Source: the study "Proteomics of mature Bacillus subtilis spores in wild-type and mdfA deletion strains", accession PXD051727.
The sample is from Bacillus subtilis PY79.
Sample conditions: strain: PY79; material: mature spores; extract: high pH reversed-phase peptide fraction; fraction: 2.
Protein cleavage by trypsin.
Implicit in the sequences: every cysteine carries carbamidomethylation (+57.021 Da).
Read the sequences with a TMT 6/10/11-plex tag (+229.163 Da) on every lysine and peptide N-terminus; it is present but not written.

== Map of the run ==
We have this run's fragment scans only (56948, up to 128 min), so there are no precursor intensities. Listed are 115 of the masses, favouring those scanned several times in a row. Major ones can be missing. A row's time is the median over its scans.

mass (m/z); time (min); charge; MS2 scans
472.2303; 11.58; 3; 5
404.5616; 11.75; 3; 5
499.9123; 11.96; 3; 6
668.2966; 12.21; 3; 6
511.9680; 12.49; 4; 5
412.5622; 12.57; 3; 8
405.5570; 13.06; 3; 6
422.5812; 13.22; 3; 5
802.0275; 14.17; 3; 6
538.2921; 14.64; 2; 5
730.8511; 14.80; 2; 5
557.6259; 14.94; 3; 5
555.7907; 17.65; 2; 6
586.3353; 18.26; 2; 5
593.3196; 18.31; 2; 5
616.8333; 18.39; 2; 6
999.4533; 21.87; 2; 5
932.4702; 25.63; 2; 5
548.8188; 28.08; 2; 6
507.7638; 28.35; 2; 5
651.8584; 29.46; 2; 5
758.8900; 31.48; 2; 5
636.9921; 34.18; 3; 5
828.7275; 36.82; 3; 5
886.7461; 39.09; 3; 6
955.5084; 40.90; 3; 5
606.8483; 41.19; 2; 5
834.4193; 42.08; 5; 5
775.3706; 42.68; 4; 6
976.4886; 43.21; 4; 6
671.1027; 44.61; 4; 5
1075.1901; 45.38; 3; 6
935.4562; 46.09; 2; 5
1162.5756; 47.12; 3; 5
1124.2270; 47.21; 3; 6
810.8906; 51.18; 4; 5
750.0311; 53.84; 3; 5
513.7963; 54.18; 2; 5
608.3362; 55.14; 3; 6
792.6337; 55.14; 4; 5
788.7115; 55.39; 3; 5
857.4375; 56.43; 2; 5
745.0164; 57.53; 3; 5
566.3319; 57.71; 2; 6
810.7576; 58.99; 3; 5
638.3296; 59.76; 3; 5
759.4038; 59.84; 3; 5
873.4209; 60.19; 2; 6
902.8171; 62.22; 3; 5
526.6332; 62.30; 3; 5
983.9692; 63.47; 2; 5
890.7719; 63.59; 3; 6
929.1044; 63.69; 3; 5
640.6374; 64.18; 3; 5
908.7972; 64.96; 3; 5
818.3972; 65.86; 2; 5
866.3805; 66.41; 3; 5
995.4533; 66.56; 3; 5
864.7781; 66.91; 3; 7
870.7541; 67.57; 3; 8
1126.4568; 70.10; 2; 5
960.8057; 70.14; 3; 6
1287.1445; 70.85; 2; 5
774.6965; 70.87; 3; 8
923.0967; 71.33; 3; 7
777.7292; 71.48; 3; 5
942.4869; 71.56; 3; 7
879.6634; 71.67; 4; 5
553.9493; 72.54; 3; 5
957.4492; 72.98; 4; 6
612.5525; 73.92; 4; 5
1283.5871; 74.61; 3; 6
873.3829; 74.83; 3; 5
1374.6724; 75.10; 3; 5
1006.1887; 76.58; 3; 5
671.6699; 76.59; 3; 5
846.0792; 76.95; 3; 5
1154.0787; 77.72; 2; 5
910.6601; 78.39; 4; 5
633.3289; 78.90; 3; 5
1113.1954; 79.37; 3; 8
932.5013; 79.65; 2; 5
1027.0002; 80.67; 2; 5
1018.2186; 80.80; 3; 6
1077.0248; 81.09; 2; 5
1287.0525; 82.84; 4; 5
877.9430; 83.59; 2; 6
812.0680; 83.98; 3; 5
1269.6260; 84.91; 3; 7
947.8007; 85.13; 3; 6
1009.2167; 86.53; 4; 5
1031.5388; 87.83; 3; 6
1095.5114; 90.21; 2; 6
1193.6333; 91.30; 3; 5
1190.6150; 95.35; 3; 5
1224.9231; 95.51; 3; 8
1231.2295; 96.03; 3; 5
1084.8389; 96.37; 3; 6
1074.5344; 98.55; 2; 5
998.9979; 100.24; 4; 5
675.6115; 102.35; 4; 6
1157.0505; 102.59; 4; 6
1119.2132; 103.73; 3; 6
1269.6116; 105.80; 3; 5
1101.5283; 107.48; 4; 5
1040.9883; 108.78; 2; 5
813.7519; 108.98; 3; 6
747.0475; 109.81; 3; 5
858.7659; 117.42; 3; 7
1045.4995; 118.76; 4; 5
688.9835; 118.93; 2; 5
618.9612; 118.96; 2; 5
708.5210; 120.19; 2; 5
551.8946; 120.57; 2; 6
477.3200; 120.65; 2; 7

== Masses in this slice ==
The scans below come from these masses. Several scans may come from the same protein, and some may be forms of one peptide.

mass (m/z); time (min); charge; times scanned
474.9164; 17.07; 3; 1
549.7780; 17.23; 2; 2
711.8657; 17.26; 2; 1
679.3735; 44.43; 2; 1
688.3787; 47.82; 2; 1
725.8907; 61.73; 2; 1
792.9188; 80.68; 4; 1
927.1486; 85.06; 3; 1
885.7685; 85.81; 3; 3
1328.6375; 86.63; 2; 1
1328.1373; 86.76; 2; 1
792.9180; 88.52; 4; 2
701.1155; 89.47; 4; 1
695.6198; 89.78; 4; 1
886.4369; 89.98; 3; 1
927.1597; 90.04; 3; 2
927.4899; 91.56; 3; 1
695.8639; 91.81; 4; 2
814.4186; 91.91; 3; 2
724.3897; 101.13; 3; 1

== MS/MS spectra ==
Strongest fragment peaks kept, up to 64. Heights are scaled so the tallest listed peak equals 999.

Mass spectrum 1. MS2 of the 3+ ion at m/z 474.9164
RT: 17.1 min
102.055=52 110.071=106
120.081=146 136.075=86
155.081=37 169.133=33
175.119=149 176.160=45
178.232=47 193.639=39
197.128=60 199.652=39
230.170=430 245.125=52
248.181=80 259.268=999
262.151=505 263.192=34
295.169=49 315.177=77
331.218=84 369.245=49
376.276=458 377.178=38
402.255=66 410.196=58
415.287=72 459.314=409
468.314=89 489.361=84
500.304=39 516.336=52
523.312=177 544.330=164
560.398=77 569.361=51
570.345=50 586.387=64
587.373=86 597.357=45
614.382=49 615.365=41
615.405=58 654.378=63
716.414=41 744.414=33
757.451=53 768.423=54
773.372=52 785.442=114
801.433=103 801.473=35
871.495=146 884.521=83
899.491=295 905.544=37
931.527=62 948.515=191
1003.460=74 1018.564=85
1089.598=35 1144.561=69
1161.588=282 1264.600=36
Ranked matches:
#1 RVEGNNFDSR | 0.99
Source protein: Protein translocase subunit SecA (secA, P28366)
Annotated peaks:
102.055  imm E
120.081  imm F
175.119  y(1)
193.639  b(1)^2+
230.170  whole tag
245.125  y(2)-17
262.151  y(2)
377.178  y(3)
468.314  b(2)-17
586.387  a(3)
597.357  b(3)-17
614.382  b(3)
654.378  b(4)-17
757.451  a(5)
768.423  b(5)-17
785.442  b(5)
871.495  a(6)
899.491  b(6)
1144.561  b(8)-17
1161.588  b(8)

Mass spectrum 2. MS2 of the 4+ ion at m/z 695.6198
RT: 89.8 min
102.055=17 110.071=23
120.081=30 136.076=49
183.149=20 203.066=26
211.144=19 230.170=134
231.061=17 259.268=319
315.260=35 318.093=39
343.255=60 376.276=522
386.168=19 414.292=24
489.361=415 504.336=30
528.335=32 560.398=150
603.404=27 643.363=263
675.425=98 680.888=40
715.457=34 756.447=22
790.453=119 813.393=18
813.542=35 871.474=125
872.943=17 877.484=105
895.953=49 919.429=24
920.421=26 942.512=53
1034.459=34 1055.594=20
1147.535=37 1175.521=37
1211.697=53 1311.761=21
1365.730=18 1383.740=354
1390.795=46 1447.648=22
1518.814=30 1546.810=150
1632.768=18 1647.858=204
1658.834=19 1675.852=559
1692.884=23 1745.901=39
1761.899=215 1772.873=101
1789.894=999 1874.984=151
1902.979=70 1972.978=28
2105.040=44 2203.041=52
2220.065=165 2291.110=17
Ranked matches:
#1 IANDIDAIRGDYENLSDDALK | 0.99
Source protein: Protein translocase subunit SecA (secA, P28366)
Annotated peaks:
102.055  imm E
136.076  imm Y
203.066  int(SD)
230.170  whole tag
231.061  int(DD)
315.260  a(1)
318.093  int(SDD)
343.255  b(1)
376.276  y(1)
414.292  b(2)
489.361  y(2)
528.335  b(3)
560.398  y(3)
643.363  b(4)
675.425  y(4)
756.447  b(5)
790.453  y(5)
871.474  b(6)
877.484  y(6)
942.512  b(7)
1055.594  b(8)
1211.697  b(9)
1365.730  b(11)-18
1383.740  b(11)
1518.814  a(12)
1546.810  b(12)
1647.858  a(13)
1658.834  b(13)-17
1675.852  b(13)
1761.899  a(14)
1772.873  b(14)-17
1789.894  b(14)
1874.984  a(15)
1902.979  b(15)
1972.978  b(16)-17
2105.040  b(17)
2203.041  b(18)-17
2220.065  b(18)
2291.110  b(19)

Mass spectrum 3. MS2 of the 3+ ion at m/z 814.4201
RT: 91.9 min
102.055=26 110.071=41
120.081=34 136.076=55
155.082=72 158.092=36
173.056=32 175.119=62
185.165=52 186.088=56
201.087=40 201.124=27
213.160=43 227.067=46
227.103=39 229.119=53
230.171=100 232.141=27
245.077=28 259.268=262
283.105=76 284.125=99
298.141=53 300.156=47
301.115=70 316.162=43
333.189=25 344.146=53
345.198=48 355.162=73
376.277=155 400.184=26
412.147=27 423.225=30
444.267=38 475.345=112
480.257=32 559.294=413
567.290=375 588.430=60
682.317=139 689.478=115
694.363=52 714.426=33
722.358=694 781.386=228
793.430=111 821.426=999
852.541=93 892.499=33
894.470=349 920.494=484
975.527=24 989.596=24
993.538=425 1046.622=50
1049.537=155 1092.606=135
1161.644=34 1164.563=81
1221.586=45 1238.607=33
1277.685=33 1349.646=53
Ranked matches:
#1 DVDYVVEDGQVVIVDSFTGR | 0.99
Source protein: Protein translocase subunit SecA (secA, P28366)
Annotated peaks:
102.055  imm E
120.081  imm F
136.076  imm Y
158.092  y(1)-17
173.056  int(DG)
175.119  y(1)
185.165  int(VI-28)
186.088  int(GQ)
201.124  int(VE-28)
213.160  int(VI)
227.067  int(ED-18)
229.119  int(VE)
230.171  whole tag
232.141  y(2)
245.077  int(ED)
301.115  int(DGQ)
316.162  y(3)-17
333.189  y(3)
344.146  int(VED)
345.198  b(1)
400.184  int(DGQV)
444.267  b(2)
480.257  y(4)
559.294  b(3)
567.290  y(5)
682.317  y(6)
694.363  a(4)
722.358  b(4)
781.386  y(7)
793.430  a(5)
821.426  b(5)
892.499  a(6)
894.470  y(8)
920.494  b(6)
975.527  y(9)-18
993.538  y(9)
1049.537  b(7)
1092.606  y(10)
1164.563  b(8)
1221.586  b(9)
1277.685  y(12)
1349.646  b(10)

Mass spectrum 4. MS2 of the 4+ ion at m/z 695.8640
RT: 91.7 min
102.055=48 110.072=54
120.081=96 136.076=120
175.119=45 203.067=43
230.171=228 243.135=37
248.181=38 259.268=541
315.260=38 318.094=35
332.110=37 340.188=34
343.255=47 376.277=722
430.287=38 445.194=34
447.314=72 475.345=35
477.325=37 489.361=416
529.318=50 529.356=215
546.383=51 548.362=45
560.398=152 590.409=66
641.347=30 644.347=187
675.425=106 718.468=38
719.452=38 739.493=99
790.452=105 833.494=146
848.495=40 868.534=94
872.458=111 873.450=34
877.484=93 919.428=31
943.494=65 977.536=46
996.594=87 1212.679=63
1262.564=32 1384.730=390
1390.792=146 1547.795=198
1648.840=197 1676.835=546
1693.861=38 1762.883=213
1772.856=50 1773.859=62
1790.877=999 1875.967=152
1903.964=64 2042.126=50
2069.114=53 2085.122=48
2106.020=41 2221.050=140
Relative to scan 2, this peptide measures about 0.98 Da heavier. Shared peaks include scan 2's b(1), y(1), y(2), y(3), y(4), y(5) and y(6). Shifted by that mass: scan 2's b(3) to 529.318, b(4) to 644.347, b(6) to 872.458, b(7) to 943.494, b(9) to 1212.679.
Ranked matches:
#1 IAN(deam)DIDAIRGDYENLSDDALK | 0.98
Source protein: Protein translocase subunit SecA (secA, P28366)
Annotated peaks:
102.055  imm E
136.076  imm Y
203.067  int(SD)
230.171  whole tag
315.260  a(1)
318.094  int(SDD)
343.255  b(1)
376.277  y(1)
489.361  y(2)
529.318  b(3)
560.398  y(3)
644.347  b(4)
675.425  y(4)
790.452  y(5)
872.458  b(6)
877.484  y(6)
943.494  b(7)
1212.679  b(9)
1384.730  b(11)
1547.795  b(12)
1648.840  a(13)
1676.835  b(13)
1762.883  a(14)
1772.856  b(14)-18
1773.859  b(14)-17
1790.877  b(14)
1875.967  a(15)
1903.964  b(15)
2106.020  b(17)
2221.050  b(18)

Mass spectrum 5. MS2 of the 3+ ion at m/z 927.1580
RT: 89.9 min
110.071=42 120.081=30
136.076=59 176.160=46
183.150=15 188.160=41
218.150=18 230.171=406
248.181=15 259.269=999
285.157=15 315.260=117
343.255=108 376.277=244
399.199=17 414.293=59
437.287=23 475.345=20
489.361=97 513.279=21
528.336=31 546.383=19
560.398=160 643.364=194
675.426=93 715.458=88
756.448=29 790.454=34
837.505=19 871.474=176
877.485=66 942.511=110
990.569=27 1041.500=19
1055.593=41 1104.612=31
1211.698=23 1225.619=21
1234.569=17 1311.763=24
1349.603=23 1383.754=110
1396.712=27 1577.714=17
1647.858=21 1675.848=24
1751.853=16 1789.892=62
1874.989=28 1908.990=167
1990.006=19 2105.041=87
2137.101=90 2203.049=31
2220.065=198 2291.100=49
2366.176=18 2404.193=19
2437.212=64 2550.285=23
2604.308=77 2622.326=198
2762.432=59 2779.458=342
Same neutral mass as scan 2, in a different charge state and at about the same time. Shared peaks include that scan's b(18), b(19), y(1), y(2), y(3), y(4), y(5) and y(6).
Ranked matches:
#1 IANDIDAIRGDYENLSDDALK | 0.99
Source protein: Protein translocase subunit SecA (secA, P28366)
Annotated peaks:
136.076  imm Y
230.171  whole tag
315.260  a(1)
343.255  b(1)
376.277  y(1)
414.293  b(2)
489.361  y(2)
528.336  b(3)
560.398  y(3)
643.364  b(4)
675.426  y(4)
756.448  b(5)
790.454  y(5)
871.474  b(6)
877.485  y(6)
942.511  b(7)
990.569  y(7)
1055.593  b(8)
1104.612  y(8)
1211.698  b(9)
1383.754  b(11)
1396.712  y(10)
1647.858  a(13)
1675.848  b(13)
1789.892  b(14)
1908.990  y(15)
1990.006  b(16)
2105.041  b(17)
2137.101  y(17)
2203.049  b(18)-17
2220.065  b(18)
2291.100  b(19)
2366.176  y(19)
2404.193  b(20)
2437.212  y(20)
2779.458  precursor

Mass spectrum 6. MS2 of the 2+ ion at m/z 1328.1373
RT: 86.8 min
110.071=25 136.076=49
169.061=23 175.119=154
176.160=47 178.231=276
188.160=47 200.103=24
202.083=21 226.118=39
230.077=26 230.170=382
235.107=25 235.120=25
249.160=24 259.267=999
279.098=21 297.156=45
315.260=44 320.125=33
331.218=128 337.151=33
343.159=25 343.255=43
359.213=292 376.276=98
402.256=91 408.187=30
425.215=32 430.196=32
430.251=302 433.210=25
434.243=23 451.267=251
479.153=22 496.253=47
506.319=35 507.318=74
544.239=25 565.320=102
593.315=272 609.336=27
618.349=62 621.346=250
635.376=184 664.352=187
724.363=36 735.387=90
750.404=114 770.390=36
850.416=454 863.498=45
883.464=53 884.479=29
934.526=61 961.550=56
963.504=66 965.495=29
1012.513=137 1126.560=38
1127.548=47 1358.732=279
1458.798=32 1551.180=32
Ranked matches:
#1 EAYAADITYSTNNELGFDYLR | 0.99
Source protein: Protein translocase subunit SecA (secA, P28366)
Annotated peaks:
136.076  imm Y
175.119  y(1)
230.170  whole tag
235.107  int(AY)
279.098  int(DY)
320.125  int(GFD)
331.218  a(1)
359.213  b(1)
402.256  a(2)
430.251  b(2)
433.210  int(LGFD)
434.243  y(3)-17
451.267  y(3)
565.320  a(3)
593.315  b(3)
664.352  b(4)
735.387  b(5)
770.390  y(6)
850.416  b(6)
883.464  y(7)
963.504  b(7)
1012.513  y(8)
1126.560  y(9)

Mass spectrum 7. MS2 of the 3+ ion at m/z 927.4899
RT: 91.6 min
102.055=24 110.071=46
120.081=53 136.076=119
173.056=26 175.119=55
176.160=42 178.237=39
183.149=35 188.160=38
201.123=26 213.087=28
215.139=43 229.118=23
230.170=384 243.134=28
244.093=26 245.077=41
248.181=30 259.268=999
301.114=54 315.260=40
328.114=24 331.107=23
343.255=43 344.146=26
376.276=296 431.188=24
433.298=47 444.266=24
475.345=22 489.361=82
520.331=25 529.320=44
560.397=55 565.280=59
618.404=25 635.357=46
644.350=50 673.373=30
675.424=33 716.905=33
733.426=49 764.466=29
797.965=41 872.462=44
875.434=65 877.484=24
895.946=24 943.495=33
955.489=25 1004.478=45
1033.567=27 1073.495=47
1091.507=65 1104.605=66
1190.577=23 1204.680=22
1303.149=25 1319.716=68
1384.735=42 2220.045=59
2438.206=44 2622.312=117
The same neutral mass as scan 4, at another charge and at about the same time. Shared peaks include scan 4's b(6), b(7), b(11), y(1), y(2), y(3), y(4) and y(6).
Ranked matches:
#1 IAN(deam)DIDAIRGDYENLSDDALK | 0.90
Source protein: Protein translocase subunit SecA (secA, P28366)
Annotated peaks:
102.055  imm E
136.076  imm Y
230.170  whole tag
315.260  a(1)
343.255  b(1)
344.146  int(N(deam)DI)
376.276  y(1)
489.361  y(2)
529.320  b(3)
560.397  y(3)
635.357  b(10)^2+
644.350  b(4)
675.424  y(4)
872.462  b(6)
877.484  y(6)
895.946  b(14)^2+
943.495  b(7)
1104.605  y(8)
1384.735  b(11)
2438.206  y(20)

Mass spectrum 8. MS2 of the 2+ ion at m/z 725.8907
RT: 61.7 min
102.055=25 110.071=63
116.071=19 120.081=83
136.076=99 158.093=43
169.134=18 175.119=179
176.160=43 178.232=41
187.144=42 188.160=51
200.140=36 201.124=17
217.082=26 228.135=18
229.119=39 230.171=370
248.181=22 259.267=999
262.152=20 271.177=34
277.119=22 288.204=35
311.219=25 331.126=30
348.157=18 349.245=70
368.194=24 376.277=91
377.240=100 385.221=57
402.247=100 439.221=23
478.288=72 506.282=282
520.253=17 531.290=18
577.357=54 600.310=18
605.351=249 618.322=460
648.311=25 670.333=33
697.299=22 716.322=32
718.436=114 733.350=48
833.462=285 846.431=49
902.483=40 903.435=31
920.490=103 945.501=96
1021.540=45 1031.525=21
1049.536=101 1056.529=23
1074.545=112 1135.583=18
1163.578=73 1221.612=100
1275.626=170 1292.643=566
Ranked matches:
#1 FEVIDSENLR | 0.99
Source protein: Protein translocase subunit SecA (secA, P28366)
Annotated peaks:
102.055  imm E
120.081  imm F
158.093  y(1)-17
175.119  y(1)
200.140  int(NL-28)
201.124  int(EV-28)
217.082  int(SE)
228.135  int(NL)
229.119  int(EV)
230.171  whole tag
271.177  y(2)-17
288.204  y(2)
331.126  int(SEN)
349.245  a(1)
377.240  b(1)
385.221  y(3)-17
402.247  y(3)
478.288  a(2)
506.282  b(2)
531.290  y(4)
577.357  a(3)
600.310  y(5)-18
605.351  b(3)
618.322  y(5)
716.322  y(6)-17
718.436  b(4)
733.350  y(6)
833.462  b(5)
846.431  y(7)
902.483  b(6)-18
920.490  b(6)
945.501  y(8)
1021.540  a(7)
1031.525  b(7)-18
1049.536  b(7)
1056.529  y(9)-18
1074.545  y(9)
1135.583  a(8)
1163.578  b(8)

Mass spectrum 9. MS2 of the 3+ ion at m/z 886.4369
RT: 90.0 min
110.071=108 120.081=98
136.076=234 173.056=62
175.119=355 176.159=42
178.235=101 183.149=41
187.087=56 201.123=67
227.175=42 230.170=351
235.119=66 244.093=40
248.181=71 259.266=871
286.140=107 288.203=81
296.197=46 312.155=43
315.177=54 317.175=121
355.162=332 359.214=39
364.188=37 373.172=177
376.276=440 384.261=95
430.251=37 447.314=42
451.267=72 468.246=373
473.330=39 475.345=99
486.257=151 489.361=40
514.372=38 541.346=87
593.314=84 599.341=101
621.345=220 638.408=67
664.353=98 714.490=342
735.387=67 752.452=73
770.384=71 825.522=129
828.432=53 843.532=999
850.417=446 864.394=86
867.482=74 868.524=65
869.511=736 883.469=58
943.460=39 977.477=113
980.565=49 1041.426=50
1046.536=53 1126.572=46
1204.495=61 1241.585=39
Ranked matches:
#1 EAYAADITYSTNNELGFDYLR via the M+2 peak | 0.90
#2 EAYAADITYSTN(deam)NELGFDYLR via the M+1 peak | 0.05
The extra dalton could be deamidation or an isotope peak.
Source protein: Protein translocase subunit SecA (secA, P28366)
Annotated peaks (first sequence):
120.081  imm F
136.076  imm Y
175.119  y(1)
230.170  whole tag
288.203  y(2)
359.214  b(1)
430.251  b(2)
451.267  y(3)
593.314  b(3)
664.353  b(4)
735.387  b(5)
770.384  y(6)
850.417  b(6)
883.469  y(7)
1046.536  b(8)-18

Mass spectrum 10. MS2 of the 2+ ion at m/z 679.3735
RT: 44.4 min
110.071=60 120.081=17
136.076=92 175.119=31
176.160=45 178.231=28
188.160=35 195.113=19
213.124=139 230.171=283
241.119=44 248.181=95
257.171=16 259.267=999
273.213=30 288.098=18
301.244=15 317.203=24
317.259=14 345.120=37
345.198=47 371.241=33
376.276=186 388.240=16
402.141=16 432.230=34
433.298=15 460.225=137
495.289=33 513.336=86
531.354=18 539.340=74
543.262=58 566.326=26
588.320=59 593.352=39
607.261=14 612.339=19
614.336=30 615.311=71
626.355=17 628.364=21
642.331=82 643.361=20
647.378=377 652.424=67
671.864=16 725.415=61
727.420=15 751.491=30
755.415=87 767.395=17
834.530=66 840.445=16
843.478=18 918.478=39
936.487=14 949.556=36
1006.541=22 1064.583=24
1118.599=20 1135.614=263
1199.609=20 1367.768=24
Ranked matches:
#1 DN(deam)M(ox)VLYK | 0.99
Source protein: Protein translocase subunit SecA (secA, P28366)
Annotated peaks:
136.076  imm Y
230.171  whole tag
317.203  a(1)
345.198  b(1)
376.276  y(1)
432.230  a(2)
460.225  b(2)
539.340  y(2)
543.262  b(3)-64
607.261  b(3)
642.331  b(4)-64
647.378  precursor-64^2+
652.424  y(3)
751.491  y(4)
755.415  b(5)-64
834.530  y(5)-64
918.478  b(6)-64
949.556  y(6)-64

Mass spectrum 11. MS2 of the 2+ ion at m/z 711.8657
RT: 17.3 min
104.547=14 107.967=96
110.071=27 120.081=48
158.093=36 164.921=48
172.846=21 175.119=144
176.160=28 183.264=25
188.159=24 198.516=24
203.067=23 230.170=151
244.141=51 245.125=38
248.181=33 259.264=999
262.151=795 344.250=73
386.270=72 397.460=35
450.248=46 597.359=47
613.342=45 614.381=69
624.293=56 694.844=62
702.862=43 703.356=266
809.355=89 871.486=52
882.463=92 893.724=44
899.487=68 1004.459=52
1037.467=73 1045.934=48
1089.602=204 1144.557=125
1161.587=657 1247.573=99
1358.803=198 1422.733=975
Same neutral mass as scan 1, at another charge and at about the same time. The peaks in common include that scan's b(3), b(6), b(8), y(1) and y(2).
Ranked matches:
#1 RVEGNNFDSR | 0.99
Source protein: Protein translocase subunit SecA (secA, P28366)
Annotated peaks:
120.081  imm F
158.093  y(1)-17
175.119  y(1)
203.067  int(DS)
230.170  whole tag
244.141  y(2)-18
245.125  y(2)-17
262.151  y(2)
386.270  b(1)
450.248  b(6)^2+
597.359  b(3)-17
614.381  b(3)
702.862  precursor-18^2+
703.356  precursor-17^2+
809.355  y(7)
882.463  b(6)-17
899.487  b(6)
1037.467  y(9)
1144.557  b(8)-17
1161.587  b(8)
1422.733  precursor

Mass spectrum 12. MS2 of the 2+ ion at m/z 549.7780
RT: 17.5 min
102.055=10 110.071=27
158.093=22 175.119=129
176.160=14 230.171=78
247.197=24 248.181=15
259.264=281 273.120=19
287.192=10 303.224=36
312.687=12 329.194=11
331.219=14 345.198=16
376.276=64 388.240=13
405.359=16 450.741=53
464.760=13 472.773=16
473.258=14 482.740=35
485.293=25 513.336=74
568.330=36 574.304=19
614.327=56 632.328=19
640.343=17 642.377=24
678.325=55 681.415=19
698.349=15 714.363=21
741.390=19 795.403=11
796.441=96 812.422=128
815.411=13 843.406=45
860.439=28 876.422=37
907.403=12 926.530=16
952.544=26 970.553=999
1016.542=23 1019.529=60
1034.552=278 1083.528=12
Ranked matches:
#1 TM(ox)AM(ox)LDR | 0.90
Source protein: Protein translocase subunit SecA (secA, P28366)
Annotated peaks:
158.093  y(1)-17
175.119  y(1)
230.171  whole tag
273.120  y(2)-17
303.224  a(1)
331.219  b(1)
485.293  b(3)-64
632.328  b(4)-64
678.325  b(4)-18
860.439  b(6)-64

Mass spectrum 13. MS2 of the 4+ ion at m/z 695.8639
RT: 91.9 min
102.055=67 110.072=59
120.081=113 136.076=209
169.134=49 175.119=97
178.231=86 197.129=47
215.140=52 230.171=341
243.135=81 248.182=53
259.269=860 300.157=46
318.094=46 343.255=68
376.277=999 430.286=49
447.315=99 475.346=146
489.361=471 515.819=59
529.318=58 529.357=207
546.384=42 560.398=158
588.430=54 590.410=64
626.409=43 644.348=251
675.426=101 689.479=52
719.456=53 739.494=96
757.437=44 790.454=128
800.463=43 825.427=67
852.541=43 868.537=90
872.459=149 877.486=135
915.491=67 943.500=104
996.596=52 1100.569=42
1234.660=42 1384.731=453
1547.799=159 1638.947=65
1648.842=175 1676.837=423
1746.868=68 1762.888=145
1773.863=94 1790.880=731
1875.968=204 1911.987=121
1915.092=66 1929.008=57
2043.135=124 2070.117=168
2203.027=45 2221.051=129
The same precursor as scan 4 and at about the same time. Recurring here: scan 4's b(14), b(18), y(1), y(2), y(3), y(4), y(5) and y(6).
Ranked matches:
#1 IAN(deam)DIDAIRGDYENLSDDALK | 0.98
Source protein: Protein translocase subunit SecA (secA, P28366)
Annotated peaks:
102.055  imm E
136.076  imm Y
230.171  whole tag
300.157  int(IDA)
318.094  int(SDD)
343.255  b(1)
376.277  y(1)
489.361  y(2)
529.318  b(3)
560.398  y(3)
644.348  b(4)
675.426  y(4)
757.437  b(5)
790.454  y(5)
872.459  b(6)
877.486  y(6)
943.500  b(7)
1384.731  b(11)
1547.799  b(12)
1648.842  a(13)
1676.837  b(13)
1762.888  a(14)
1773.863  b(14)-17
1790.880  b(14)
2203.027  b(18)-18
2221.051  b(18)

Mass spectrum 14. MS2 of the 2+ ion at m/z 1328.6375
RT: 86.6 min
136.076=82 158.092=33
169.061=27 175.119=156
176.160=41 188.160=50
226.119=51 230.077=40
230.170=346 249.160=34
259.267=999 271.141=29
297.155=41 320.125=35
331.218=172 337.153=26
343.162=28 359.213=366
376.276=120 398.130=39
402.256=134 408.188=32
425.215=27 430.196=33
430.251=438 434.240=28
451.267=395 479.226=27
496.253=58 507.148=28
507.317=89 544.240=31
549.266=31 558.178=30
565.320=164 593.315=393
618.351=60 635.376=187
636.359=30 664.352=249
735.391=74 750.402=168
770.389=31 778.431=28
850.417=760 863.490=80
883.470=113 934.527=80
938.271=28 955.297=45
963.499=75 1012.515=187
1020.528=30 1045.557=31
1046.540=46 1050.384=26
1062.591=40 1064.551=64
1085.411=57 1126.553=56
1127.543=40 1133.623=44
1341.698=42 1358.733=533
Against scan 6, this peptide measures about 1.00 Da heavier. The peaks in common include that scan's b(5), b(6), b(7), y(1), y(3), y(6), y(7) and y(8). Shifted by that mass: that scan's y(9) to 1127.543.
Ranked matches:
#1 EAYAADITYSTNN(deam)ELGFDYLR | 0.55
#2 EAYAADITYSTN(deam)NELGFDYLR | 0.20
#3 EAYAADITYSTNNELGFDYLR via the M+1 peak | 0.10
The extra dalton could be deamidation or an isotope peak.
Source protein: Protein translocase subunit SecA (secA, P28366)
Annotated peaks (first sequence):
136.076  imm Y
158.092  y(1)-17
175.119  y(1)
230.077  int(NN(deam))
230.170  whole tag
320.125  int(GFD)
331.218  a(1)
359.213  b(1)
402.256  a(2)
430.251  b(2)
434.240  y(3)-17
451.267  y(3)
549.266  y(4)-17
565.320  a(3)
593.315  b(3)
636.359  a(4)
664.352  b(4)
735.391  b(5)
770.389  y(6)
850.417  b(6)
883.470  y(7)
963.499  b(7)
1012.515  y(8)
1046.540  b(8)-18
1064.551  b(8)
1127.543  y(9)

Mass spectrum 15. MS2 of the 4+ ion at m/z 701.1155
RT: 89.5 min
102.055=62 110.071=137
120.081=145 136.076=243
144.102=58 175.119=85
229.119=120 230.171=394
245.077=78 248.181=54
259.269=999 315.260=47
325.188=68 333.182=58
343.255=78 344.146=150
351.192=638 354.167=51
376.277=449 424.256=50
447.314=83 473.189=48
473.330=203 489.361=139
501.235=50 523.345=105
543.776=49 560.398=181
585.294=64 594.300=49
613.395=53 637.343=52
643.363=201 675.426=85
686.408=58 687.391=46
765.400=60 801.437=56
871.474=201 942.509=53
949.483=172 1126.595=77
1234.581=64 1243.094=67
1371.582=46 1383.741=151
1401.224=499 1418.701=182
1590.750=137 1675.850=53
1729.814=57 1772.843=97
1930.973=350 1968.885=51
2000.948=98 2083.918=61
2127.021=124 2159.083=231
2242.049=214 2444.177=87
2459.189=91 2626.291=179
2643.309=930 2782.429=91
Relative to scan 5, the neutral mass is about 21.98 Da heavier. The peaks in common include scan 5's b(6), b(7), b(11), b(13), y(1), y(2), y(3) and y(4). Moved by the same mass: scan 5's b(17) to 2127.021, b(18) to 2242.049, y(8) to 1126.595, y(10) to 1418.701, y(15) to 1930.973.
Ranked matches:
#1 IANDIDAIRGDYENLSDDALK, carrying a sodium ion in place of a proton (+21.982 Da) at an undetermined site | 0.90
Source protein: Protein translocase subunit SecA (secA, P28366)
Annotated peaks:
102.055  imm E
136.076  imm Y
230.171  whole tag
315.260  a(1)
343.255  b(1)
344.146  int(DID)
376.277  y(1)
489.361  y(2)
560.398  y(3)
643.363  b(4)
675.426  y(4)
765.400  b(12)-17^2+
871.474  b(6)
942.509  b(7)
1126.595  y(8)
1383.741  b(11)
1401.224  precursor^2+
1418.701  y(10)
1590.750  y(12)
1675.850  b(13)
1729.814  y(13)-17
1930.973  y(15)
2127.021  b(17)
2159.083  y(17)
2242.049  b(18)
2459.189  y(20)

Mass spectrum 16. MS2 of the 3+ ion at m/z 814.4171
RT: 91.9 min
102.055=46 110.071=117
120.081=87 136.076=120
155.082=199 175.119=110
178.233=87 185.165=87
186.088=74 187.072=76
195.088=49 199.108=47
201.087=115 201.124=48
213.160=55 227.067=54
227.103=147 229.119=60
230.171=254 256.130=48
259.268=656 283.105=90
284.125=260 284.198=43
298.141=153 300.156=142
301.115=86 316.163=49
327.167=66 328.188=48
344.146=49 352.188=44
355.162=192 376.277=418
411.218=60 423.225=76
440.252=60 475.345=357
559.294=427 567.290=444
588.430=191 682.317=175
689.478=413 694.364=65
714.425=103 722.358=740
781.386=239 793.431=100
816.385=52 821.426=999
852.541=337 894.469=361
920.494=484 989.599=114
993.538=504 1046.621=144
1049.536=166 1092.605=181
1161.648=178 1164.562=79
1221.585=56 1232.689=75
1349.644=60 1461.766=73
The same precursor as scan 3 and at about the same time. Recurring here: that scan's b(10), y(1), y(5), y(6), y(7), y(8), y(9) and y(10).
Ranked matches:
#1 DVDYVVEDGQVVIVDSFTGR | 0.99
Source protein: Protein translocase subunit SecA (secA, P28366)
Annotated peaks:
102.055  imm E
120.081  imm F
136.076  imm Y
175.119  y(1)
185.165  int(VI-28)
186.088  int(GQ)
201.124  int(VE-28)
213.160  int(VI)
229.119  int(VE)
230.171  whole tag
301.115  int(DGQ)
316.163  y(3)-17
328.188  int(VVE)
344.146  int(VED)
559.294  b(3)
567.290  y(5)
682.317  y(6)
694.364  a(4)
722.358  b(4)
781.386  y(7)
793.431  a(5)
821.426  b(5)
894.469  y(8)
920.494  b(6)
993.538  y(9)
1049.536  b(7)
1092.605  y(10)
1164.562  b(8)
1221.585  b(9)
1349.644  b(10)

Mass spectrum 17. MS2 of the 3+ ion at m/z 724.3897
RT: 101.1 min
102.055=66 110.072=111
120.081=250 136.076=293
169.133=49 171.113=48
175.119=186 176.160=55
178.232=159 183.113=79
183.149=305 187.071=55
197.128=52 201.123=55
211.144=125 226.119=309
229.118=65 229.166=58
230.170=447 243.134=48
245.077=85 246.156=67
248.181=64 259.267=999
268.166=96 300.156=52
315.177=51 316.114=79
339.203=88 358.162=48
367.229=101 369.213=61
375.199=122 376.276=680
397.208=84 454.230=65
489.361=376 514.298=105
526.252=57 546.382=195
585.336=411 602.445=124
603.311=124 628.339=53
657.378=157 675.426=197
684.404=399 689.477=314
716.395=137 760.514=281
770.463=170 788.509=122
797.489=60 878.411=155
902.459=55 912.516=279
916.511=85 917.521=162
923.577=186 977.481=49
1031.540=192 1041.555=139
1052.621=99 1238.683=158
Ranked matches:
#1 HFAVIDEVDSILIDEAR | 0.99
Source protein: Protein translocase subunit SecA (secA, P28366)
Annotated peaks:
102.055  imm E
110.072  imm H
120.081  imm F
175.119  y(1)
230.170  whole tag
246.156  y(2)
316.114  int(DEA)
358.162  int(IDE)
367.229  b(1)
375.199  y(3)
514.298  b(2)
585.336  b(3)
603.311  y(5)
684.404  b(4)
716.395  y(6)
797.489  b(5)
912.516  b(6)
916.511  y(8)
1031.540  y(9)
1041.555  b(7)

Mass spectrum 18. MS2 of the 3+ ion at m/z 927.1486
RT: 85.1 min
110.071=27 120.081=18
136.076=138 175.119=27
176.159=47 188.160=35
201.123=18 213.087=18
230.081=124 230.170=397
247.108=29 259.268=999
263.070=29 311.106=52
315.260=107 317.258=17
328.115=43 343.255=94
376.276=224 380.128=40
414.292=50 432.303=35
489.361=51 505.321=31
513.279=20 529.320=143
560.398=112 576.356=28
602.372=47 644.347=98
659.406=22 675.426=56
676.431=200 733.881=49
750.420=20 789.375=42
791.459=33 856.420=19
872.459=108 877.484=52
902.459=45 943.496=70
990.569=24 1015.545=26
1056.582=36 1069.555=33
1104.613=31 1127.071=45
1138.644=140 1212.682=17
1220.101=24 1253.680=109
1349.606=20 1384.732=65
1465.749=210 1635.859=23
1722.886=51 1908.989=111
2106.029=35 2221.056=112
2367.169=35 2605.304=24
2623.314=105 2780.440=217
Same neutral mass as scan 2, at another charge, but 5 min earlier. Recurring here: scan 2's b(1), b(2), y(1), y(2), y(3), y(4) and y(6).
Ranked matches:
#1 IANDIDAIRGDYENLSDDALK | 0.85
Source protein: Protein translocase subunit SecA (secA, P28366)
Annotated peaks:
136.076  imm Y
230.170  whole tag
315.260  a(1)
343.255  b(1)
376.276  y(1)
414.292  b(2)
489.361  y(2)
560.398  y(3)
675.426  y(4)
877.484  y(6)
990.569  y(7)
1104.613  y(8)
1908.989  y(15)

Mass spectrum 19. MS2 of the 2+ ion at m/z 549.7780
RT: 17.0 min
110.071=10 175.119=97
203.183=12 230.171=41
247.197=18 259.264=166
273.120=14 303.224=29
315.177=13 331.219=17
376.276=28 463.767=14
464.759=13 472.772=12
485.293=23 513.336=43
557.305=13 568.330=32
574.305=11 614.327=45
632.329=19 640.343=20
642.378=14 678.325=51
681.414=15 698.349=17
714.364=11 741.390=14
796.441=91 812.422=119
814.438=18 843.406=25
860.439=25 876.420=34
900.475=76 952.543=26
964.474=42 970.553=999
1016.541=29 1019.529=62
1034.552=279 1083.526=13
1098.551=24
Ranked matches:
#1 TM(ox)AM(ox)LDR | 0.90
Source protein: Protein translocase subunit SecA (secA, P28366)
Annotated peaks:
175.119  y(1)
230.171  whole tag
273.120  y(2)-17
303.224  a(1)
331.219  b(1)
485.293  b(3)-64
557.305  y(5)-64
632.329  b(4)-64
678.325  b(4)-18
860.439  b(6)-64
1098.551  precursor

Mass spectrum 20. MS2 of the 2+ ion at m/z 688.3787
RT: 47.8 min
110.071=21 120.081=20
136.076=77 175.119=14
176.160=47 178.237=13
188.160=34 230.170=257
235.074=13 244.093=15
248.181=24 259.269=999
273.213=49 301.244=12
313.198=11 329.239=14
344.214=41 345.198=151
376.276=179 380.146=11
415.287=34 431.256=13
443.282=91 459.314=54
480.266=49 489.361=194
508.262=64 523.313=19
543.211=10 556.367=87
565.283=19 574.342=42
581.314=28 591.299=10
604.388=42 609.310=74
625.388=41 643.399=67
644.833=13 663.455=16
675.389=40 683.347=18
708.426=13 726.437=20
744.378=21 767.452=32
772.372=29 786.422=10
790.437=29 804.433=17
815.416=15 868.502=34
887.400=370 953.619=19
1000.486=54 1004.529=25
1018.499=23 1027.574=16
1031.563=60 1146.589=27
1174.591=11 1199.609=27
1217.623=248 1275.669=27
Ranked matches:
#1 DYTYDIK | 0.99
Source protein: Protein translocase subunit SecA (secA, P28366)
Annotated peaks:
136.076  imm Y
230.170  whole tag
345.198  b(1)
376.276  y(1)
380.146  int(TYD)
480.266  a(2)
489.361  y(2)
508.262  b(2)
543.211  int(YTYD)
581.314  a(3)
591.299  b(3)-18
604.388  y(3)
609.310  b(3)
744.378  a(4)
767.452  y(4)
772.372  b(4)
868.502  y(5)
887.400  b(5)
1000.486  b(6)
1031.563  y(6)

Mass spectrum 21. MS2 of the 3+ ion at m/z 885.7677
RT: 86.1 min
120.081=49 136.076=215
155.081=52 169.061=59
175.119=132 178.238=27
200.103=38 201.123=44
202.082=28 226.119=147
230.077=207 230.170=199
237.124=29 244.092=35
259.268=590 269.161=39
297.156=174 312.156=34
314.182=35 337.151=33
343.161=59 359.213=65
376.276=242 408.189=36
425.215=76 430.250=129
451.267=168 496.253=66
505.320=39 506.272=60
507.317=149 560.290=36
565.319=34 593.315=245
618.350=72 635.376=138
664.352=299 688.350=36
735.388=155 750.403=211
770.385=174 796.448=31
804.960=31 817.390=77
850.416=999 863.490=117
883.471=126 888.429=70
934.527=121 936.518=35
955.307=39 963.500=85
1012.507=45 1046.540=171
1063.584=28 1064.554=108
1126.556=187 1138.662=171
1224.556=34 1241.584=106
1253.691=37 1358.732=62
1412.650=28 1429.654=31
Same neutral mass as scan 6, in a different charge state. The peaks in common include that scan's b(6), b(7), y(1), y(3), y(6), y(7), y(8) and y(9).
Ranked matches:
#1 EAYAADITYSTNNELGFDYLR | 0.99
Source protein: Protein translocase subunit SecA (secA, P28366)
Annotated peaks:
120.081  imm F
136.076  imm Y
175.119  y(1)
230.170  whole tag
244.092  int(NE)
359.213  b(1)
430.250  b(2)
451.267  y(3)
565.319  a(3)
593.315  b(3)
664.352  b(4)
735.388  b(5)
770.385  y(6)
850.416  b(6)
883.471  y(7)
963.500  b(7)
1012.507  y(8)
1046.540  b(8)-18
1064.554  b(8)
1126.556  y(9)

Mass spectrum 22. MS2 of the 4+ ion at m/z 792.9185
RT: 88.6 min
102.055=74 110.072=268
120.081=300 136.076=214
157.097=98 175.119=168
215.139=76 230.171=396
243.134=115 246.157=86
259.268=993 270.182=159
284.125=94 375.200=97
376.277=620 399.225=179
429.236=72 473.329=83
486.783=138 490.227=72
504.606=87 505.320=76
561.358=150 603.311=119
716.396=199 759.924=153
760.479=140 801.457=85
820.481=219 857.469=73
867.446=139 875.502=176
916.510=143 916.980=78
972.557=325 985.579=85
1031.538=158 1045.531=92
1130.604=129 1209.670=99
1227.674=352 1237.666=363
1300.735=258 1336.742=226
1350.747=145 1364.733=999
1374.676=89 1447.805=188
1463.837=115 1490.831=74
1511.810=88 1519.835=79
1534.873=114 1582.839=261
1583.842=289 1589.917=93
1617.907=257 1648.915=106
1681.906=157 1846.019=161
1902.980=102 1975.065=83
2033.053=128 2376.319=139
Compared with scan 17, this peptide measures about 997.50 Da heavier. The peaks in common include scan 17's y(1), y(2), y(3), y(5), y(6), y(8) and y(9). Moved by the same mass: that scan's b(1) to 1364.733 (b(9) here), b(2) to 1511.810 (b(10) here), b(3) to 1582.839 (b(11) here), b(4) to 1681.906 (b(12) here).
Ranked matches:
#1 EQM(ox)VQRPLHFAVIDEVDSILIDEAR | 0.99
Source protein: Protein translocase subunit SecA (secA, P28366)
Annotated peaks:
102.055  imm E
110.072  imm H
120.081  imm F
175.119  y(1)
230.171  whole tag
246.157  y(2)
375.200  y(3)
399.225  int(AVID)
429.236  int(DSIL)
490.227  y(4)
504.606  b(10)^3+
603.311  y(5)
716.396  y(6)
916.510  y(8)
1031.538  y(9)
1130.604  y(10)
1209.670  b(8)-18
1227.674  b(8)
1300.735  b(9)-64
1336.742  a(9)
1364.733  b(9)
1374.676  y(12)
1447.805  b(10)-64
1511.810  b(10)
1582.839  b(11)
1583.842  b(11) isotope
1617.907  b(12)-64
1681.906  b(12)
1846.019  b(14)-64
1975.065  b(15)-64

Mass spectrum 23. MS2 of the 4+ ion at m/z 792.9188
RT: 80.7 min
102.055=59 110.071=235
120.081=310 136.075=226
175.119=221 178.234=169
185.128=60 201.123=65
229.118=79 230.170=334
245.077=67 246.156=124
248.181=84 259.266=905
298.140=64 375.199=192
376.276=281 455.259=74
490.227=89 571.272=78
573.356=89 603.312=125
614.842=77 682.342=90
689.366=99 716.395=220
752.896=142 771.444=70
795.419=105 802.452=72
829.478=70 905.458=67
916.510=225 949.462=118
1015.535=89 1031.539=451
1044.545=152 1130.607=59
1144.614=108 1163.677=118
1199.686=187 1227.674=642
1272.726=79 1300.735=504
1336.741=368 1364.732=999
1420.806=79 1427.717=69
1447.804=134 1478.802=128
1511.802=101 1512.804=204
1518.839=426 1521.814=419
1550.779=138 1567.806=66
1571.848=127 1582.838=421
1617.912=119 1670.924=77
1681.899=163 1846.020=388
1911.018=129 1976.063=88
The same precursor as scan 22, but 8 min earlier. Shared peaks include that scan's y(2), y(3), y(4), y(5), y(6), y(8), y(9) and y(10).
Ranked matches:
#1 EQM(ox)VQRPLHFAVIDEVDSILIDEAR | 0.99
Source protein: Protein translocase subunit SecA (secA, P28366)
Annotated peaks:
102.055  imm E
110.071  imm H
120.081  imm F
175.119  y(1)
230.170  whole tag
246.156  y(2)
375.199  y(3)
490.227  y(4)
603.312  y(5)
716.395  y(6)
829.478  y(7)
916.510  y(8)
1031.539  y(9)
1130.607  y(10)
1163.677  b(8)-64
1199.686  a(8)
1227.674  b(8)
1300.735  b(9)-64
1336.741  a(9)
1364.732  b(9)
1447.804  b(10)-64
1511.802  b(10)
1518.839  b(11)-64
1582.838  b(11)
1617.912  b(12)-64
1681.899  b(12)
1846.020  b(14)-64

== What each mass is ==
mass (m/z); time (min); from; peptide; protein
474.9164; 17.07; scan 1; RVEGNNFDSR; secA
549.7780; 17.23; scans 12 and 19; TM(ox)AM(ox)LDR; secA
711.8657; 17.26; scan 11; RVEGNNFDSR; secA
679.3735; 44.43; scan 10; DN(deam)M(ox)VLYK; secA
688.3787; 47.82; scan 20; DYTYDIK; secA
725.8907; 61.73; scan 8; FEVIDSENLR; secA
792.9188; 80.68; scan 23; EQM(ox)VQRPLHFAVIDEVDSILIDEAR; secA
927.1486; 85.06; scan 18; IANDIDAIRGDYENLSDDALK; secA
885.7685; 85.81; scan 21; EAYAADITYSTNNELGFDYLR; secA
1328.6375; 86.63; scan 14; EAYAADITYSTNN(deam)ELGFDYLR (uncertain); secA
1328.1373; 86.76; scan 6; EAYAADITYSTNNELGFDYLR; secA
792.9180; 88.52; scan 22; EQM(ox)VQRPLHFAVIDEVDSILIDEAR; secA
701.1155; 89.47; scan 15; IANDIDAIRGDYENLSDDALK plus a sodium ion in place of a proton (+21.982 Da), site not determined; secA
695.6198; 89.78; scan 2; IANDIDAIRGDYENLSDDALK; secA
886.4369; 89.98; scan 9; EAYAADITYSTNNELGFDYLR via the M+2 peak; secA
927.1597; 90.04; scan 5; IANDIDAIRGDYENLSDDALK; secA
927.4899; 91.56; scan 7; IAN(deam)DIDAIRGDYENLSDDALK; secA
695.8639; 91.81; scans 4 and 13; IAN(deam)DIDAIRGDYENLSDDALK; secA
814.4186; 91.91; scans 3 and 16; DVDYVVEDGQVVIVDSFTGR; secA
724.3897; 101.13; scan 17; HFAVIDEVDSILIDEAR; secA

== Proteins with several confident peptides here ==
- Scans 1, 2, 3, 4, 5, 6, 7, 8, 9, 10, 11, 12, 13, 14, 15, 16, 17, 18, 19, 20, 21, 22 and 23: 10 peptides of Protein translocase subunit SecA (secA, P28366). These scans cover residues 22-42, 166-218, 249-255, 303-322, 554-560, 584-593 and 615-624 of its 841 residues.